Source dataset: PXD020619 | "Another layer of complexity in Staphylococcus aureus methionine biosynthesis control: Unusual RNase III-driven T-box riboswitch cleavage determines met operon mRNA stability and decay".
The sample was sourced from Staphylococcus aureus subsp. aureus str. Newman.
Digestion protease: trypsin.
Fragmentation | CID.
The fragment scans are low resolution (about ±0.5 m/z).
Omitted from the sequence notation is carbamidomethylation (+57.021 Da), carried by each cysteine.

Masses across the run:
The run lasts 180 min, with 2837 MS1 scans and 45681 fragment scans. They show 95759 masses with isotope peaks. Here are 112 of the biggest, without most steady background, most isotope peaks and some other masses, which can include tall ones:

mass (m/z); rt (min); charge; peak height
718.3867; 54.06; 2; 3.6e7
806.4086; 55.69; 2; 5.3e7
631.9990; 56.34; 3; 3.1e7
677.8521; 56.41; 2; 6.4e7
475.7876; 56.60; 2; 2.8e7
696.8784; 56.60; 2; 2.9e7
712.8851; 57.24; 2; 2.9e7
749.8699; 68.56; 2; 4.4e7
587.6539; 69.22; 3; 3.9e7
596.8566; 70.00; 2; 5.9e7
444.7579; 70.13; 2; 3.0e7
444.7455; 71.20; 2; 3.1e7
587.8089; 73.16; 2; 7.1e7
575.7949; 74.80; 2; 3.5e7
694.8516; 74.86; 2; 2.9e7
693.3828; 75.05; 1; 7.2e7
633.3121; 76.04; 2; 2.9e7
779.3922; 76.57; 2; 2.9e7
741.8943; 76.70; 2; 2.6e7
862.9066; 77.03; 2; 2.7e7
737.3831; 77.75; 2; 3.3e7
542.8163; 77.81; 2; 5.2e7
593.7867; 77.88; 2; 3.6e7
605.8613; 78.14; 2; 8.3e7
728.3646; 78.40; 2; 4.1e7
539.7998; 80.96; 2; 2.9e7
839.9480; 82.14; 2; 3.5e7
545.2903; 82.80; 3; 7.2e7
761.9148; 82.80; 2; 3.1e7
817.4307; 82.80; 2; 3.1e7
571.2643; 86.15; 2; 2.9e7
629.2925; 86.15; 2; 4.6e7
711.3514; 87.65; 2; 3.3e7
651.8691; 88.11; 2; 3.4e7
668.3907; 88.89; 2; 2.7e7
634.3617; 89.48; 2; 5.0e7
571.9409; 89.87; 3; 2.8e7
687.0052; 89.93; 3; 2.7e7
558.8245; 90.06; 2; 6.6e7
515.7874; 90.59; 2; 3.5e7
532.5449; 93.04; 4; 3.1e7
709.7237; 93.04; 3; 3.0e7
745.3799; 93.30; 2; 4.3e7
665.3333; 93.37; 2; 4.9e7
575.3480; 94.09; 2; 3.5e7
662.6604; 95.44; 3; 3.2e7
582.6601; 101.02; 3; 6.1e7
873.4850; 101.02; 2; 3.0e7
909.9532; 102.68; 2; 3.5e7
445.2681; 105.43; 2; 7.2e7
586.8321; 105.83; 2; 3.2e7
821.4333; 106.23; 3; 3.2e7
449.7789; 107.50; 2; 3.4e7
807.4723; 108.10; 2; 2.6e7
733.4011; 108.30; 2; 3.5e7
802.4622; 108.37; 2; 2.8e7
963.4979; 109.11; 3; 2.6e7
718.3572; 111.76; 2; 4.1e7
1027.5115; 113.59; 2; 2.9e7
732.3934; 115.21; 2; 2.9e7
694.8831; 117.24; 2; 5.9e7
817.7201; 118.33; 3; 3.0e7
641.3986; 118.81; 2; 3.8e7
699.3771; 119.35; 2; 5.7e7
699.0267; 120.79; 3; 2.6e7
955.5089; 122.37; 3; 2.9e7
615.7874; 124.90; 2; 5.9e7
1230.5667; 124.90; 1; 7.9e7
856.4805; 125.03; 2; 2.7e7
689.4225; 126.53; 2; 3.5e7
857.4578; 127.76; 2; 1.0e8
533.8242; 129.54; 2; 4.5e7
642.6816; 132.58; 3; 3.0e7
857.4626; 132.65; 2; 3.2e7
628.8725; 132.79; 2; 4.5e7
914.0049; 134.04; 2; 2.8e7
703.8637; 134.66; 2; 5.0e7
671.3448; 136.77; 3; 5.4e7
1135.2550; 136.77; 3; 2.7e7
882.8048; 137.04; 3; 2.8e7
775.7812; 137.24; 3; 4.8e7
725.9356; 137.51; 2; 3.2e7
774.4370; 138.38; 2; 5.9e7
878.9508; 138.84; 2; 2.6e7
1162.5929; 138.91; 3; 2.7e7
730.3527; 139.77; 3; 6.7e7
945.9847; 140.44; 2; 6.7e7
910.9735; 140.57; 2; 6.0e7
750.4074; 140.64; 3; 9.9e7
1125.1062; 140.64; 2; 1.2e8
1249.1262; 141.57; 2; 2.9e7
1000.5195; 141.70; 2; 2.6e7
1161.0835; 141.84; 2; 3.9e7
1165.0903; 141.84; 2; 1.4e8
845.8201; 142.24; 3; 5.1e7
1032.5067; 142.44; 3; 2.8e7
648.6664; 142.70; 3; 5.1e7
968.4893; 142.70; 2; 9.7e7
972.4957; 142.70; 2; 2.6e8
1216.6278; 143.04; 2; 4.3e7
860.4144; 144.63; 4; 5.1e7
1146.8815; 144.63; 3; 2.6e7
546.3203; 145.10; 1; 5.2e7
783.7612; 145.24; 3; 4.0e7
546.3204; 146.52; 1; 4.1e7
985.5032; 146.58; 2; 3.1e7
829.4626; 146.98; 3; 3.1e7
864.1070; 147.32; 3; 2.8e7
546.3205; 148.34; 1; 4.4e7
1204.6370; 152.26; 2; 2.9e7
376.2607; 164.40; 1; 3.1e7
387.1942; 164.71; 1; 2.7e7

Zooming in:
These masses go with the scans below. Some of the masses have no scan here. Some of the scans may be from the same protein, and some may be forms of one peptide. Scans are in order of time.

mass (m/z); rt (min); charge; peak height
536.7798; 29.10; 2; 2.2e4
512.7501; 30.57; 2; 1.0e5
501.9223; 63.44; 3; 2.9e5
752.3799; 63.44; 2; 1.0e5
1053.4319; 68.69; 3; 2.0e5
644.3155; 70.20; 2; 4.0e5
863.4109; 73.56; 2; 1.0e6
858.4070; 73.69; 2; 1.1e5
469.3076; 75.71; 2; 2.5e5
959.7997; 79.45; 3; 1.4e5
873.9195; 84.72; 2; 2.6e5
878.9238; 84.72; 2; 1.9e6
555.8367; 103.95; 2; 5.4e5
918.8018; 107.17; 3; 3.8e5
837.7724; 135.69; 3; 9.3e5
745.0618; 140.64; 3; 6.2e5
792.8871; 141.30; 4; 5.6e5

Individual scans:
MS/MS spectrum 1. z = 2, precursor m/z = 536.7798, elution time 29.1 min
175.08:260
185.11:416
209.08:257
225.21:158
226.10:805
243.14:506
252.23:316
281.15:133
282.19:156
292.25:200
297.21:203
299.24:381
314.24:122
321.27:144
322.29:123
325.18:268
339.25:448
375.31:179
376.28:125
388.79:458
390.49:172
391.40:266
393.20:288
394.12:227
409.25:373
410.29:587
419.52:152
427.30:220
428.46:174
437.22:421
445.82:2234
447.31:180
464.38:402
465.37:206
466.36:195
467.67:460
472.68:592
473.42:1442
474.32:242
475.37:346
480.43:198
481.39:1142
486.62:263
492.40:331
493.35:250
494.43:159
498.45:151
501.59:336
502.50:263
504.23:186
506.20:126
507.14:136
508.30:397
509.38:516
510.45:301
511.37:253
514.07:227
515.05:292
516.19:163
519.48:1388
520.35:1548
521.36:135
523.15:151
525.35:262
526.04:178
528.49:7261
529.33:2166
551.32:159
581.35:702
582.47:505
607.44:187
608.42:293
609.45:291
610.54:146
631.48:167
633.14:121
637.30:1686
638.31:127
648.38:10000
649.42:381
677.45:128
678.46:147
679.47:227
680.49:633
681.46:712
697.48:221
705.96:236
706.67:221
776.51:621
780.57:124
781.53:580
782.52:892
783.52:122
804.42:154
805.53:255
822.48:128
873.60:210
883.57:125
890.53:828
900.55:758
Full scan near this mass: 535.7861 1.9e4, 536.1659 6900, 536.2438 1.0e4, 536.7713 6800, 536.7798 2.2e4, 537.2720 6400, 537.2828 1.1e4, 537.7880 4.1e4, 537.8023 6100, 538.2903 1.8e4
Candidate: AGYTVNNTPK(+8.01) (0.85) / another sequence or form (0.15)
Protein: Staphylococcal secretory antigen ssaA2 (ssaA2, Q99RX4)
Interpreted peaks: 252.23 -> y2 | 393.20 -> b4 | 492.40 -> b5 | 581.35 -> y5 | 680.49 -> y6 | 781.53 -> y7 | 890.53 -> a9 | 900.55 -> b9-H2O

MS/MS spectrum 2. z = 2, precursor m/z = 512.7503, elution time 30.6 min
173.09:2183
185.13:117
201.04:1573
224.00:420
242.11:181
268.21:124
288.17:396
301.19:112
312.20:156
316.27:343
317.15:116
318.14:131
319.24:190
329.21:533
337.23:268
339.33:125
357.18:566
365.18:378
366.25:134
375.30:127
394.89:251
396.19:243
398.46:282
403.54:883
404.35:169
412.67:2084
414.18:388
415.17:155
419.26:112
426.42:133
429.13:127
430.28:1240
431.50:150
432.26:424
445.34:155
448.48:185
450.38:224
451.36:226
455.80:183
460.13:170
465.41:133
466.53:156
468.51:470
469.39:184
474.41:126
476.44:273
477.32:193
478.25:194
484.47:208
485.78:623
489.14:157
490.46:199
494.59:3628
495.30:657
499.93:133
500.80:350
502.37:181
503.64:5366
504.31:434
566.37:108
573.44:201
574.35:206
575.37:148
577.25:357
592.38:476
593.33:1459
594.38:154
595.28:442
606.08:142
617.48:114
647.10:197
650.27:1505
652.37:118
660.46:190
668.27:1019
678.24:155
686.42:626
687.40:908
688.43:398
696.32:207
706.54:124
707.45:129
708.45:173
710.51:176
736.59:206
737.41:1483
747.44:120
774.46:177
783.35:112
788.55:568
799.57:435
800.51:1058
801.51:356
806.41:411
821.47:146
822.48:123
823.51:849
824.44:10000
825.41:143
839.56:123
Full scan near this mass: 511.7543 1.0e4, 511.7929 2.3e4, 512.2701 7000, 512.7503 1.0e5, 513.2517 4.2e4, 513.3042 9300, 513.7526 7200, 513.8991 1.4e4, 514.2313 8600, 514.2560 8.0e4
Candidate: SISSGYTSGR(+10.01) (0.99)
Protein: Staphylococcal secretory antigen ssaA2 (ssaA2, Q99RX4)
Interpreted peaks: 173.09 -> a2 | 201.04 -> b2 | 288.17 -> b3 | 329.21 -> y3 | 357.18 -> b4-H2O | 412.67 -> y8^2 | 414.18 -> b5-H2O | 430.28 -> y4 | 432.26 -> b5 | 503.64 -> precursor-H2O^2 | 577.25 -> b6-H2O | 593.33 -> y5 | 594.38 -> y5 isotope | 595.28 -> b6 | 650.27 -> y6 | 696.32 -> b7 | 737.41 -> y7 | 806.41 -> y8-H2O | 824.44 -> y8 | 825.41 -> y8 isotope

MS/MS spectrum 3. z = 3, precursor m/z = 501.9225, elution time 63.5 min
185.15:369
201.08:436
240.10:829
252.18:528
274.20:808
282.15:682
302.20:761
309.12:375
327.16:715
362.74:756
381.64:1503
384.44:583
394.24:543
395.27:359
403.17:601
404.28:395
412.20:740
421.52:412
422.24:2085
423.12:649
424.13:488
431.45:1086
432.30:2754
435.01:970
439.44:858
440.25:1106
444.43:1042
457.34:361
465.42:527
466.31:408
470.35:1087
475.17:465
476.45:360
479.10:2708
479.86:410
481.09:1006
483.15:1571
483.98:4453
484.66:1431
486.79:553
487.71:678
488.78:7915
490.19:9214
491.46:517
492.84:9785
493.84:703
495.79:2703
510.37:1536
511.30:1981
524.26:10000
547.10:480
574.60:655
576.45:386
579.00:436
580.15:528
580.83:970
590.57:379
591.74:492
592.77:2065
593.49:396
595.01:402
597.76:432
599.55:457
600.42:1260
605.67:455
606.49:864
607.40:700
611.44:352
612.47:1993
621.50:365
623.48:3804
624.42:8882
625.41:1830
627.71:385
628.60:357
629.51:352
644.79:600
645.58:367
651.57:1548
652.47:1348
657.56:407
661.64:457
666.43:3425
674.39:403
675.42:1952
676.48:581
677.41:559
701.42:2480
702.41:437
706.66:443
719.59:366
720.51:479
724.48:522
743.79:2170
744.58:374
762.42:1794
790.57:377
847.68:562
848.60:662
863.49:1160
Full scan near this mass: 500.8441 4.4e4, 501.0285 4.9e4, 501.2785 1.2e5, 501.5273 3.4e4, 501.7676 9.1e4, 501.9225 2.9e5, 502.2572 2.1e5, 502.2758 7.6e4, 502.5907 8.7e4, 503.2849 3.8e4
Candidate: QQSLAITHCYFK(+8.01) (0.99)
Protein: Carboxylic ester hydrolase (NWMN_2350, A0A0H3KAD5)
Interpreted peaks: 240.10 -> b2-NH3 | 302.20 -> y2 | 381.64 -> y5^2 or y9-H2O^3 | 432.30 -> y6^2 | 440.25 -> b8^2 or b4-NH3 | 457.34 -> b4 | 488.78 -> y7^2 | 511.30 -> b5-NH3 or b9-H2O^2 | 524.26 -> y8^2 | 580.83 -> y9^2 | 592.77 -> b10-H2O^2 | 624.42 -> y10^2 | 666.43 -> b11-H2O^2 | 675.42 -> b11^2 | 762.42 -> y5 | 863.49 -> y6

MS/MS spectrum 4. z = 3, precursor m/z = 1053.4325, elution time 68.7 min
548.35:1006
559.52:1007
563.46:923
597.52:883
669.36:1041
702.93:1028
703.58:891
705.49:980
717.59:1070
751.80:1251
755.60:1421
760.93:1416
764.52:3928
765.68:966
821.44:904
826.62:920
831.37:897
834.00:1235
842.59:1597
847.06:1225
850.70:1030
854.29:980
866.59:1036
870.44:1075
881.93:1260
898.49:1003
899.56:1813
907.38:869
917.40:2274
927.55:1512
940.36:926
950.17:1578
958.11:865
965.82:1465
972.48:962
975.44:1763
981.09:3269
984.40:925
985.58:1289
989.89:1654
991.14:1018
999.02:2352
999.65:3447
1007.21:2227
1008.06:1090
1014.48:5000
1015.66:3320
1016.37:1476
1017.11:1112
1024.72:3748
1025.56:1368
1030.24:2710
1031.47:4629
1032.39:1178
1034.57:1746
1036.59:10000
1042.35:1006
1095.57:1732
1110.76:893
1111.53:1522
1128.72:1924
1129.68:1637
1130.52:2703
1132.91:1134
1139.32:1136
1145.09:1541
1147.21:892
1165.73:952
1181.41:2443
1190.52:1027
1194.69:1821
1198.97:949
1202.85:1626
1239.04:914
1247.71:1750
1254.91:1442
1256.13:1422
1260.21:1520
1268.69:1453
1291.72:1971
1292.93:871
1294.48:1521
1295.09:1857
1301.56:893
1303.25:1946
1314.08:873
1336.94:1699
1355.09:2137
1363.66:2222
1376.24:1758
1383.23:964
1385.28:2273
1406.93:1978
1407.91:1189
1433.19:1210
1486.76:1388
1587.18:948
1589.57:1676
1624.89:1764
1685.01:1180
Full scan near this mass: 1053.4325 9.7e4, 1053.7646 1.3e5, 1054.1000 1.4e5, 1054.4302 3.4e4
Candidate: YNNYSNNNQSYNYNNYNSYNTNSYR(+10.01) (0.90)
Protein: Staphylococcal secretory antigen ssaA2 (ssaA2, Q99RX4)
Interpreted peaks: 764.52 -> y6 | 765.68 -> y6 isotope | 870.44 -> b7 | 927.55 -> y7 | 984.40 -> b8 | 1014.48 -> y8 | 1015.66 -> y8 isotope | 1016.37 -> b16^2 | 1095.57 -> b9-NH3 | 1128.72 -> y9 | 1129.68 -> y9 isotope | 1145.09 -> y18^2 | 1291.72 -> y10

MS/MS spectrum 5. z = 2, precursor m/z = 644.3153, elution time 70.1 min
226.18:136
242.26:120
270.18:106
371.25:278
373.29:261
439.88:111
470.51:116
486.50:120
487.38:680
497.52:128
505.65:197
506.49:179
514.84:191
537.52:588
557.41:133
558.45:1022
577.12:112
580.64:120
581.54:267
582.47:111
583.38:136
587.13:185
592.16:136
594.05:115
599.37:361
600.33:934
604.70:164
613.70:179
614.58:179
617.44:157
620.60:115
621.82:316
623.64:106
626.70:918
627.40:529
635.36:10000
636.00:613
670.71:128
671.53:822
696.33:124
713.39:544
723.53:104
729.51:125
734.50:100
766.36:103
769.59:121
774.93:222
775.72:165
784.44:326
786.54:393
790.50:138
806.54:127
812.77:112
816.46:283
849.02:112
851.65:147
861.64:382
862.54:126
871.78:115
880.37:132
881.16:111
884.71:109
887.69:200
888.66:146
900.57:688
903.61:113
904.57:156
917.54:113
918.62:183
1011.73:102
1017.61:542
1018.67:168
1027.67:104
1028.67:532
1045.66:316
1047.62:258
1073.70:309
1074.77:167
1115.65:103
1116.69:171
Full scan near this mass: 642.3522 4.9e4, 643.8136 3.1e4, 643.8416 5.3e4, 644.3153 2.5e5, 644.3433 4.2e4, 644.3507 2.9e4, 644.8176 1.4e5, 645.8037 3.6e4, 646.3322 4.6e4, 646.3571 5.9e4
Candidate: QMQNDLANFAK(+8.01) (0.99)
Protein: Carboxylic ester hydrolase (NWMN_2350, A0A0H3KAD5)
Interpreted peaks: 371.25 -> b3-NH3 | 373.29 -> y3 | 487.38 -> y4 | 558.45 -> y5 | 599.37 -> b5-H2O | 600.33 -> b5-NH3 | 635.36 -> precursor-H2O^2 | 671.53 -> y6 | 713.39 -> b6-NH3 | 784.44 -> b7-NH3 | 786.54 -> y7 | 900.57 -> y8 | 1028.67 -> y9 | 1045.66 -> b9-NH3

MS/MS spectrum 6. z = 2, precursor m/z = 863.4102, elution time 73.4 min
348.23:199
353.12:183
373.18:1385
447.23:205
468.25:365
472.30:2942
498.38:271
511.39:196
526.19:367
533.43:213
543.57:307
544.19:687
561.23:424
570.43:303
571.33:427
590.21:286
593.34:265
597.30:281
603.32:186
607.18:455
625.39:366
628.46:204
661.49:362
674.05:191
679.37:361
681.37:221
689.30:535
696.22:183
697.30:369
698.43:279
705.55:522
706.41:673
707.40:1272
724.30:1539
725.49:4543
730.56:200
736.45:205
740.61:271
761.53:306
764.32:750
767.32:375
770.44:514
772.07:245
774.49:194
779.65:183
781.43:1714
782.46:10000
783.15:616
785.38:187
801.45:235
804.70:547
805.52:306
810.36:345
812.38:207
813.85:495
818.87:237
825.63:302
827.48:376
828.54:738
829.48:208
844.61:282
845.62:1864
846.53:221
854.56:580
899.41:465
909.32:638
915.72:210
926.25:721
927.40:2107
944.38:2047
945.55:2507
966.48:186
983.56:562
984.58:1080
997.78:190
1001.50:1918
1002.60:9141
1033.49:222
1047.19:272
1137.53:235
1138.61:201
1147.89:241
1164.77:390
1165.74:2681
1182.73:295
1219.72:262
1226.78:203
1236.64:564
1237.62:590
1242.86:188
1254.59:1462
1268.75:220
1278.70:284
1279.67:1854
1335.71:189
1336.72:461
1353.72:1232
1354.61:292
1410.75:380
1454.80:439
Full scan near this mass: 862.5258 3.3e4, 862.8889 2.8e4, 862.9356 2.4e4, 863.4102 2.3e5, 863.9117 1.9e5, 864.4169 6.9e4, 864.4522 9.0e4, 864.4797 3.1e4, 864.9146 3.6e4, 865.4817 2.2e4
Candidate: VSEMNYGYGPGVVTSR(+10.01) (0.99)
Protein: Staphylococcal secretory antigen ssaA2 (ssaA2, Q99RX4)
Interpreted peaks: 373.18 -> y3 | 447.23 -> b4 | 472.30 -> y4 | 544.19 -> b5-NH3 | 561.23 -> b5 | 571.33 -> y5 | 628.46 -> y6 | 707.40 -> b6-NH3 or y7-H2O | 724.30 -> b6 | 725.49 -> y7 | 764.32 -> b7-NH3 | 770.44 -> y14^2 | 781.43 -> b7 | 782.46 -> y8 | 927.40 -> b8-NH3 | 944.38 -> b8 | 945.55 -> y9 | 984.58 -> y10-H2O | 1001.50 -> b9 | 1002.60 -> y10 | 1137.53 -> b11-H2O | 1165.74 -> y11 | 1236.64 -> b12-H2O | 1237.62 -> b12-NH3 | 1254.59 -> b12 | 1279.67 -> y12 | 1336.72 -> b13-NH3 | 1353.72 -> b13 | 1354.61 -> b13 isotope | 1410.75 -> y13 | 1454.80 -> b14

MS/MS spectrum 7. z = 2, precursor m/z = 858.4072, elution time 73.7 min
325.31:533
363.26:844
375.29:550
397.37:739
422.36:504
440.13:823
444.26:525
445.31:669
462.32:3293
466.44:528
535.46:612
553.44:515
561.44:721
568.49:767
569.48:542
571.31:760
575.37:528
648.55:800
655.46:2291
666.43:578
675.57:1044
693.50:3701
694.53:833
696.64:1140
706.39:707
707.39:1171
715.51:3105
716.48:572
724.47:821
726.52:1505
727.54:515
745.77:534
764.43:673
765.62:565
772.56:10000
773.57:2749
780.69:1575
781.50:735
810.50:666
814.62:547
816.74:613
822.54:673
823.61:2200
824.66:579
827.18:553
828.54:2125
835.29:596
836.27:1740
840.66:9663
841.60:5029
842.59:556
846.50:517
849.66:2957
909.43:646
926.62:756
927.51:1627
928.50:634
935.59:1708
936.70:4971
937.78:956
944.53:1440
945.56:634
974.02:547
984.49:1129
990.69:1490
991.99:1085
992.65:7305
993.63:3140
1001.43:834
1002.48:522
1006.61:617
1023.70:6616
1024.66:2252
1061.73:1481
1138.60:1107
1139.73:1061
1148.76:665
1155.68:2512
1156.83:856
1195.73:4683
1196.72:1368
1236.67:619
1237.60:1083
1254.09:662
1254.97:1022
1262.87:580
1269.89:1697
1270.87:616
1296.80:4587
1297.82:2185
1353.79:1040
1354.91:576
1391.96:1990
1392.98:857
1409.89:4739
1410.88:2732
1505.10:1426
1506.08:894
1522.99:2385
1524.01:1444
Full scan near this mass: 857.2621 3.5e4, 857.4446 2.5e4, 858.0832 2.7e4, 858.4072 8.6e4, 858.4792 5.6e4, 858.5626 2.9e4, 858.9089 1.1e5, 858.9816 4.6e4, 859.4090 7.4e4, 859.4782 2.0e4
Compared with scan 6, this peptide measures about 10.01 Da lighter. Shared peaks include that scan's b6, b8, b9 and b13. Moved by the same mass: that scan's y3 to 363.26, y4 to 462.32, y5 to 561.44, y7 to 715.51, y8 to 772.56.
Candidate: VSEMNYGYGPGVVTSR (0.99)
Protein: Staphylococcal secretory antigen ssaA2 (ssaA2, Q99RX4)
Interpreted peaks: 363.26 -> y3 | 444.26 -> y4-H2O | 445.31 -> y4-NH3 | 462.32 -> y4 | 561.44 -> y5 | 706.39 -> b6-H2O | 707.39 -> b6-NH3 | 715.51 -> y7 | 716.48 -> y7 isotope | 724.47 -> b6 | 764.43 -> b7-NH3 | 772.56 -> y8 | 773.57 -> y8 isotope | 849.66 -> precursor-H2O^2 | 927.51 -> b8-NH3 | 928.50 -> b8-NH3 isotope | 935.59 -> y9 | 944.53 -> b8 | 945.56 -> b8 isotope | 984.49 -> b9-NH3 | 992.65 -> y10 | 993.63 -> y10 isotope | 1001.43 -> b9 | 1002.48 -> b9 isotope | 1138.60 -> y11-NH3 or b11-NH3 | 1155.68 -> y11 | 1156.83 -> y11 isotope | 1236.67 -> b12-H2O | 1237.60 -> b12-NH3 | 1353.79 -> b13 | 1354.91 -> b13 isotope

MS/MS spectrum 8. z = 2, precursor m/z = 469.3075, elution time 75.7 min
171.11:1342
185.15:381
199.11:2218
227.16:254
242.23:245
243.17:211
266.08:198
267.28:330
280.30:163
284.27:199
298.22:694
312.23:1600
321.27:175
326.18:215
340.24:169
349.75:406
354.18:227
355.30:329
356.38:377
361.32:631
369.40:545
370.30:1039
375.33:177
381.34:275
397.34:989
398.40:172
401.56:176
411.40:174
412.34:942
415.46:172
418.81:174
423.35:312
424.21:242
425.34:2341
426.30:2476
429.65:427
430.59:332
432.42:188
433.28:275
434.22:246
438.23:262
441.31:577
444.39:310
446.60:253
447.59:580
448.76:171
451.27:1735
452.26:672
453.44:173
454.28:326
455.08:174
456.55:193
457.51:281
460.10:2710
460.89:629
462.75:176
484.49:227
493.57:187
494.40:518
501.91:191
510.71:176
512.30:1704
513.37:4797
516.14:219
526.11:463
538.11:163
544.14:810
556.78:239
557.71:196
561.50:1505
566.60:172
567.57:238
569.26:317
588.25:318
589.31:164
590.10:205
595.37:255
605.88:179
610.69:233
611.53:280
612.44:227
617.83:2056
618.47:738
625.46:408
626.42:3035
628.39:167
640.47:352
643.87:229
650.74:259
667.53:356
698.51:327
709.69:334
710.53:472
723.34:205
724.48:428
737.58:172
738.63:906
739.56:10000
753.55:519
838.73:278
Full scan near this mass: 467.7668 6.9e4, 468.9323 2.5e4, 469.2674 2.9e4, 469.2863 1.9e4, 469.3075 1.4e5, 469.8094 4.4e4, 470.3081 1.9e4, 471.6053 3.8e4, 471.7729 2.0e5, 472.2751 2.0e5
Candidate: VVLLSGALR(+10.01) (0.99)
Protein: Carboxylic ester hydrolase (NWMN_2350, A0A0H3KAD5)
Interpreted peaks: 171.11 -> a2 | 185.15 -> y1 | 199.11 -> b2 | 298.22 -> y2 | 312.23 -> b3 | 369.40 -> y3 | 370.30 -> y7^2 | 397.34 -> a4 | 425.34 -> b4 | 426.30 -> y4 | 460.10 -> precursor-H2O^2 | 494.40 -> b5-H2O | 512.30 -> b5 | 513.37 -> y5 | 626.42 -> y6 | 640.47 -> b7 | 739.56 -> y7 | 753.55 -> b8

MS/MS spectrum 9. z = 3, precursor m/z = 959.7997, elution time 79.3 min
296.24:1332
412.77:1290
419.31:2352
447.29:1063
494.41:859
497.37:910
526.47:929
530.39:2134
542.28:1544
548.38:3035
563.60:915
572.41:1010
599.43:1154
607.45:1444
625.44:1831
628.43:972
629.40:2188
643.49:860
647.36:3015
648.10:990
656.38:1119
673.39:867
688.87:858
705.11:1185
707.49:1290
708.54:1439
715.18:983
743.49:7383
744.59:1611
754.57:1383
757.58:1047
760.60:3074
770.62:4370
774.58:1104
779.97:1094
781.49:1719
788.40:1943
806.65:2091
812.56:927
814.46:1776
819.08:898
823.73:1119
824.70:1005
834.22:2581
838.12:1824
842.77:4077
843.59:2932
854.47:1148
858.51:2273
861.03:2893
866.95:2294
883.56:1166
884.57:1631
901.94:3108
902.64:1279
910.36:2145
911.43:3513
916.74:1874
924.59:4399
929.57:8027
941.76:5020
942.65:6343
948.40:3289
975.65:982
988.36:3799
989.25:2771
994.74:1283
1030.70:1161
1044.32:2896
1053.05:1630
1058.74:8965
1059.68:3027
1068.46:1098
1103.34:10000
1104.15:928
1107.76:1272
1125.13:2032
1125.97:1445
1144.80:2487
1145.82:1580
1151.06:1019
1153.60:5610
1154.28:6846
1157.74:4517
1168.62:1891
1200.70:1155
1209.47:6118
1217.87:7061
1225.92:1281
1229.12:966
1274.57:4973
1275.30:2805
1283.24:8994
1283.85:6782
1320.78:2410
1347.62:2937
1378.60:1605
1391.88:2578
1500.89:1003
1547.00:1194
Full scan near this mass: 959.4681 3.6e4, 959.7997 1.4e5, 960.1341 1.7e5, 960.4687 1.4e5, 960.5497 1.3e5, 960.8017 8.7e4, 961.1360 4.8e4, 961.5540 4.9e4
Candidate: AGAIMQTTQGAYGHVAYVESVNSNGSVR(+10.01) (0.99)
Protein: Staphylococcal secretory antigen ssaA2 (ssaA2, Q99RX4)
Interpreted peaks: 542.28 -> y5 | 572.41 -> b6 | 629.40 -> y6 | 656.38 -> b7-NH3 | 673.39 -> b7 | 743.49 -> y7 | 744.59 -> y7 isotope | 770.62 -> b16-H2O^2 | 774.58 -> b8 | 814.46 -> y15^2 | 842.77 -> y8 or y16^2 | 861.03 -> b17^2 | 884.57 -> b9-H2O | 902.64 -> b9 | 924.59 -> y17^2 | 929.57 -> y9 | 988.36 -> y19^2 | 1030.70 -> b11 | 1058.74 -> y10 | 1059.68 -> y10 isotope | 1068.46 -> b21^2 | 1103.34 -> y21^2 | 1125.13 -> b22^2 | 1153.60 -> y22^2 | 1157.74 -> y11 | 1168.62 -> b23^2 | 1217.87 -> y23^2 | 1225.92 -> b24^2 | 1283.24 -> y24^2 | 1320.78 -> y12 | 1347.62 -> b27^2 | 1391.88 -> y13

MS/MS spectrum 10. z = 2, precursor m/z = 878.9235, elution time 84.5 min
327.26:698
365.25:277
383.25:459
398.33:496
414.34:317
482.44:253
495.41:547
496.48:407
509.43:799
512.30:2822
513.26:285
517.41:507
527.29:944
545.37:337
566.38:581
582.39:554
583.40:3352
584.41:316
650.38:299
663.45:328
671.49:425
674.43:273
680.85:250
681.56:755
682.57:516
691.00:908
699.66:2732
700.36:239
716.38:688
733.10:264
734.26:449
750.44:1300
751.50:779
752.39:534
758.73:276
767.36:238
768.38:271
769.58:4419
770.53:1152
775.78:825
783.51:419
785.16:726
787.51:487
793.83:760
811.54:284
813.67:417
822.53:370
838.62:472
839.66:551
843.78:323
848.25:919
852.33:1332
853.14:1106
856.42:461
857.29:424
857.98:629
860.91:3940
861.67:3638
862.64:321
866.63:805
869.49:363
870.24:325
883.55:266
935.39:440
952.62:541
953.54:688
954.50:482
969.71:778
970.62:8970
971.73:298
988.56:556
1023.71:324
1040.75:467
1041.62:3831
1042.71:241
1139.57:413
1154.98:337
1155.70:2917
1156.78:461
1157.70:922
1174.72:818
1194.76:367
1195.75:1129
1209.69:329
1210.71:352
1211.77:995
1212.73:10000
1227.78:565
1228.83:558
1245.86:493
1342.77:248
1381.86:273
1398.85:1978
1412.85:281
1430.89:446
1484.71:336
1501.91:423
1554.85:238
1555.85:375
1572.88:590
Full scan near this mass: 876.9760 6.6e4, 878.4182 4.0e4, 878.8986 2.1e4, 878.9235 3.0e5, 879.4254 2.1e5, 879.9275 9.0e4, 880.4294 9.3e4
Candidate: IGSTWGNASNWANAAAR(+10.01) (0.99)
Protein: Staphylococcal secretory antigen ssaA2 (ssaA2, Q99RX4)
Interpreted peaks: 327.26 -> y3 | 398.33 -> y4 | 495.41 -> y5-NH3 | 512.30 -> y5 | 513.26 -> y5 isotope | 517.41 -> a5 | 527.29 -> b5-H2O | 545.37 -> b5 | 566.38 -> y6-NH3 | 583.40 -> y6 | 691.00 -> y13-H2O^2 | 716.38 -> b7 | 750.44 -> y14^2 | 769.58 -> y7 | 770.53 -> y7 isotope | 787.51 -> b8 | 822.53 -> y16^2 | 866.63 -> y8-NH3 | 883.55 -> y8 | 952.62 -> y9-H2O | 953.54 -> y9-NH3 | 954.50 -> y9-NH3 isotope | 970.62 -> y9 | 971.73 -> y9 isotope | 988.56 -> b10 | 1023.71 -> y10-H2O | 1041.62 -> y10 | 1042.71 -> y10 isotope | 1155.70 -> y11 | 1157.70 -> b11-NH3 | 1174.72 -> b11 | 1194.76 -> y12-H2O | 1195.75 -> y12-NH3 | 1212.73 -> y12 | 1227.78 -> b12-H2O | 1342.77 -> b13-NH3 | 1398.85 -> y13 | 1412.85 -> b14-H2O | 1430.89 -> b14 | 1484.71 -> b15-NH3 | 1501.91 -> b15 | 1554.85 -> b16-H2O | 1555.85 -> b16-NH3 | 1572.88 -> b16

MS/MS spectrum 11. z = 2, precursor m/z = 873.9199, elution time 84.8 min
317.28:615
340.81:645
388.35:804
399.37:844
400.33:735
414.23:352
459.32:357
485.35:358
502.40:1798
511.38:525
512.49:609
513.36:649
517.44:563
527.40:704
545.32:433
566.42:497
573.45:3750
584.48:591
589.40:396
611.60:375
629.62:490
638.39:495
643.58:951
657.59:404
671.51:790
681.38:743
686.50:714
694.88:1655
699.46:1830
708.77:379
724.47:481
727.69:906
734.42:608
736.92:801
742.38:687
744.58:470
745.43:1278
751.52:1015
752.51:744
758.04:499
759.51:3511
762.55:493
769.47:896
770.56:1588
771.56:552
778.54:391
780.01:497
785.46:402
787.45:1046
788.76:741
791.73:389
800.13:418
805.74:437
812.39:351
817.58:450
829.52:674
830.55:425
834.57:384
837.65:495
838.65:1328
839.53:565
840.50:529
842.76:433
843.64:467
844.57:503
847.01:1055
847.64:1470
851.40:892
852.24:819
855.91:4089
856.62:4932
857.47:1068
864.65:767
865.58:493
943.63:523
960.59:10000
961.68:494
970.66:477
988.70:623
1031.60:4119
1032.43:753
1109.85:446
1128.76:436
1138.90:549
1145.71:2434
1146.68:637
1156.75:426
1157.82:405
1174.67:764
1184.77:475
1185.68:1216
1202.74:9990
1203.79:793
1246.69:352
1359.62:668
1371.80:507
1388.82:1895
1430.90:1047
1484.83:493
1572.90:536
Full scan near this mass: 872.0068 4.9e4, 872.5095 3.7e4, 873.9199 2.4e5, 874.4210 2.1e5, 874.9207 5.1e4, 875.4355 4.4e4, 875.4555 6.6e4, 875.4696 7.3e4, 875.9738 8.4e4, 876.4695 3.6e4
Relative to scan 10, the neutral mass is about 10.01 Da lighter. Shared peaks include that scan's b5, b8, b10, b11, b14 and b16. Shifted by that mass: scan 10's y3 to 317.28, y4 to 388.35, y5 to 502.40, y6 to 573.45, y7 to 759.51.
Candidate: IGSTWGNASNWANAAAR (0.99)
Protein: Staphylococcal secretory antigen ssaA2 (ssaA2, Q99RX4)
Interpreted peaks: 317.28 -> y3 | 388.35 -> y4 | 485.35 -> y5-NH3 | 502.40 -> y5 | 517.44 -> a5 | 527.40 -> b5-H2O | 545.32 -> b5 | 573.45 -> y6 | 584.48 -> b6-H2O | 694.88 -> y13^2 | 699.46 -> b7-NH3 | 745.43 -> y14^2 | 759.51 -> y7 | 769.47 -> b8-H2O | 770.56 -> b8-NH3 | 771.56 -> b8-NH3 isotope | 787.45 -> b8 | 856.62 -> y8-NH3 or b9-H2O | 943.63 -> y9-NH3 | 960.59 -> y9 | 961.68 -> y9 isotope | 988.70 -> b10 | 1031.60 -> y10 | 1032.43 -> y10 isotope | 1145.71 -> y11 | 1174.67 -> b11 | 1184.77 -> y12-H2O | 1185.68 -> y12-NH3 | 1202.74 -> y12 | 1203.79 -> y12 isotope | 1371.80 -> y13-NH3 | 1388.82 -> y13 | 1430.90 -> b14 | 1484.83 -> b15-NH3 | 1572.90 -> b16

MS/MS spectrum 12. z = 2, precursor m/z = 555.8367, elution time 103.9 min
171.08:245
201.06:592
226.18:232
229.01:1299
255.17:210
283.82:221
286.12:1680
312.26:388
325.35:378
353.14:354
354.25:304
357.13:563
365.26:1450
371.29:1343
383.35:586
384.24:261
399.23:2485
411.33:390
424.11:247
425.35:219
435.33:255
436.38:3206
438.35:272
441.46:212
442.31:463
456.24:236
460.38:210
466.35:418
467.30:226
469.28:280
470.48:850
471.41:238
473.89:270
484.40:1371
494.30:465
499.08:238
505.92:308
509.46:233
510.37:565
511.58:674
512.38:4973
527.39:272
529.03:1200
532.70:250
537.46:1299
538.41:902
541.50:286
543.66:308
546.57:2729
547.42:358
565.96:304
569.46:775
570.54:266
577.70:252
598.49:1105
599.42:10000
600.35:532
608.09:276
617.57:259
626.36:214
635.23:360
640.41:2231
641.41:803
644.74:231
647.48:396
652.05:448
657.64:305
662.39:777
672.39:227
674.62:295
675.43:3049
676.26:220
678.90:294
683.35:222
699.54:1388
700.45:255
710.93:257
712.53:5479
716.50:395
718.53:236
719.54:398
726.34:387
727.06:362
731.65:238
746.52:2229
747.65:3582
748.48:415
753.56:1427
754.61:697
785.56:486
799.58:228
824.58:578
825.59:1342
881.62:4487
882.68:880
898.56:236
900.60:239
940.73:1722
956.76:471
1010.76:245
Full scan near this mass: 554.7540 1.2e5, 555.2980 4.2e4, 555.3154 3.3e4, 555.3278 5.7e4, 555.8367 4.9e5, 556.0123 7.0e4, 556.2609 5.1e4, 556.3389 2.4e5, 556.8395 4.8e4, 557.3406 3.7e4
Candidate: GLDLIYAPIK(+8.01) (0.99)
Protein: Carboxylic ester hydrolase (NWMN_2350, A0A0H3KAD5)
Interpreted peaks: 171.08 -> b2 | 286.12 -> b3 | 365.26 -> y3 | 371.29 -> a4 | 399.23 -> b4 | 436.38 -> y4 | 484.40 -> a5 | 494.30 -> b5-H2O | 512.38 -> b5 | 599.42 -> y5 | 600.35 -> y5 isotope | 675.43 -> b6 | 676.26 -> b6 isotope | 712.53 -> y6 | 746.52 -> b7 | 825.59 -> y7 | 940.73 -> y8

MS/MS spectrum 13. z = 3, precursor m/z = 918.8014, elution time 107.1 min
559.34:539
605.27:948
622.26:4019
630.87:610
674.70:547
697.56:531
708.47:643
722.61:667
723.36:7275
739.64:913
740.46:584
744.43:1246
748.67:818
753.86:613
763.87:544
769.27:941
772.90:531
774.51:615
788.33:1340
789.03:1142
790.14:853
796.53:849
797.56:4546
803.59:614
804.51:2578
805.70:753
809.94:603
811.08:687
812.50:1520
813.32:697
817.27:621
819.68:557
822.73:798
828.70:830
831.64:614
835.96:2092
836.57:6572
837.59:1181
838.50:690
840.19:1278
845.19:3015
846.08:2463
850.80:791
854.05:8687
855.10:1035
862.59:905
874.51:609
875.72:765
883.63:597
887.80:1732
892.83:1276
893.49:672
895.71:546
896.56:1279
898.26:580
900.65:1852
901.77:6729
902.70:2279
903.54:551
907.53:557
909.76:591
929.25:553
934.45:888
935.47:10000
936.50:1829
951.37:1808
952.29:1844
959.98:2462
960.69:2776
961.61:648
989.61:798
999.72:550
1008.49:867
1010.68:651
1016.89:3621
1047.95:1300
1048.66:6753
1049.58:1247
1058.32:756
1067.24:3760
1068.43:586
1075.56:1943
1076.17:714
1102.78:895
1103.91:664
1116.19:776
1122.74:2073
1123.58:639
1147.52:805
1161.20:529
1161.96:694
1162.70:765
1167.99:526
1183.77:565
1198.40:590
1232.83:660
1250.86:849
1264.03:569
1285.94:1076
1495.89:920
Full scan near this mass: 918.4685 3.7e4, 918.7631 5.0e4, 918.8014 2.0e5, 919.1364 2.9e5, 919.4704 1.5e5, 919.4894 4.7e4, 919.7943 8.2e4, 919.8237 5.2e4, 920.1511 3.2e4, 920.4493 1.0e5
Candidate: AELYQPAHLVQNNDIIVITCNYR(+10.01) (0.99)
Protein: Carboxylic ester hydrolase (NWMN_2350, A0A0H3KAD5)
Interpreted peaks: 605.27 -> b5 or y4-NH3 | 622.26 -> y4 | 723.36 -> y5 | 797.56 -> b14^2 | 836.57 -> y6 | 837.59 -> y6 isotope | 845.19 -> b15-H2O^2 | 854.05 -> b15^2 | 893.49 -> b8-NH3 | 901.77 -> b16-H2O^2 | 935.47 -> y7 | 936.50 -> y7 isotope | 959.98 -> b17^2 | 1016.89 -> b18^2 | 1048.66 -> y8 | 1049.58 -> y8 isotope | 1067.24 -> b19^2 | 1075.56 -> y18^2 | 1122.74 -> b10 | 1123.58 -> b10 isotope | 1147.52 -> b20^2 | 1250.86 -> b11 | 1285.94 -> b22^2

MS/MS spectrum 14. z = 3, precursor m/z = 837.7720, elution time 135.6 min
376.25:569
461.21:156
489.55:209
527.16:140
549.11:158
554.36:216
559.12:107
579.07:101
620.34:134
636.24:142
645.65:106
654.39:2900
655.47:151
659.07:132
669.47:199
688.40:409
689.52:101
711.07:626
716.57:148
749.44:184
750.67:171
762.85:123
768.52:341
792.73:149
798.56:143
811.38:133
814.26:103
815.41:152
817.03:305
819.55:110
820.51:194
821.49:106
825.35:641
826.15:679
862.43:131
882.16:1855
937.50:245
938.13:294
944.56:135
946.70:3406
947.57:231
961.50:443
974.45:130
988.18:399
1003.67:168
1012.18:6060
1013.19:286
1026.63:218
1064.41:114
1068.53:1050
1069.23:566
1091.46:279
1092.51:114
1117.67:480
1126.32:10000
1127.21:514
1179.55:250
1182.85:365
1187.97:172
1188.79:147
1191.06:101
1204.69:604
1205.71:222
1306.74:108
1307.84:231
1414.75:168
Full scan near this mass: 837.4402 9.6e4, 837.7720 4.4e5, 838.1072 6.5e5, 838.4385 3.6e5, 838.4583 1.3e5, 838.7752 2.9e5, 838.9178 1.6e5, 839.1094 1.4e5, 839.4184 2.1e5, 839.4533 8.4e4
Candidate: FIDIMELNDIPLK(+8.01)YEDVQTAK(+8.01) (0.99)
Protein: Carboxylic ester hydrolase (NWMN_2350, A0A0H3KAD5)
Interpreted peaks: 376.25 -> b3 | 554.36 -> y5 | 654.39 -> y11^2 | 711.07 -> y12^2 | 768.52 -> y13^2 | 825.35 -> y14^2 | 882.16 -> y15^2 | 937.50 -> y16-H2O^2 | 946.70 -> y16^2 | 961.50 -> y8 | 1012.18 -> y17^2 | 1068.53 -> y18^2 | 1091.46 -> b9 | 1092.51 -> b9 isotope | 1126.32 -> y19^2 | 1182.85 -> y20^2 | 1204.69 -> b10 | 1205.71 -> b10 isotope | 1307.84 -> y11

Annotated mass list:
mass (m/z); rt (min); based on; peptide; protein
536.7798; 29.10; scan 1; AGYTVNNTPK(+8.01); ssaA2
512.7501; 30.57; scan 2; SISSGYTSGR(+10.01); ssaA2
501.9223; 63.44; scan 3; QQSLAITHCYFK(+8.01); Carboxylic ester hydrolase (A0A0H3KAD5)
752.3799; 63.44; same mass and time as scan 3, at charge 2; QQSLAITHCYFK(+8.01); Carboxylic ester hydrolase (A0A0H3KAD5)
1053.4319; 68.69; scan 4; YNNYSNNNQSYNYNNYNSYNTNSYR(+10.01); ssaA2
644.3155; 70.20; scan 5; QMQNDLANFAK(+8.01); Carboxylic ester hydrolase (A0A0H3KAD5)
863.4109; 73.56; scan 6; VSEMNYGYGPGVVTSR(+10.01); ssaA2
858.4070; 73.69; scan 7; VSEMNYGYGPGVVTSR; ssaA2
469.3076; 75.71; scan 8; VVLLSGALR(+10.01); Carboxylic ester hydrolase (A0A0H3KAD5)
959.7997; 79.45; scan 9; AGAIMQTTQGAYGHVAYVESVNSNGSVR(+10.01); ssaA2
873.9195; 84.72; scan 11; IGSTWGNASNWANAAAR; ssaA2
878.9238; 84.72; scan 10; IGSTWGNASNWANAAAR(+10.01); ssaA2
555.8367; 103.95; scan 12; GLDLIYAPIK(+8.01); Carboxylic ester hydrolase (A0A0H3KAD5)
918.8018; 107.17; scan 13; AELYQPAHLVQNNDIIVITCNYR(+10.01); Carboxylic ester hydrolase (A0A0H3KAD5)
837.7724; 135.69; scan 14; FIDIMELNDIPLK(+8.01)YEDVQTAK(+8.01); Carboxylic ester hydrolase (A0A0H3KAD5)
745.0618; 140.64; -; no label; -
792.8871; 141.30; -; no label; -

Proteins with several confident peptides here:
- Scans 1, 2, 4, 6, 7, 9, 10 and 11: 6 peptides of Staphylococcal secretory antigen ssaA2 (ssaA2, Q99RX4). These scans cover residues 101-125, 154-163 and 183-253 of its 267 residues.
- Scans 3, 5, 8, 12, 13 and 14: 6 peptides of Carboxylic ester hydrolase (NWMN_2350, A0A0H3KAD5). These scans cover residues 115-137, 211-219, 270-279, 318-350 and 420-430 of its 450 residues.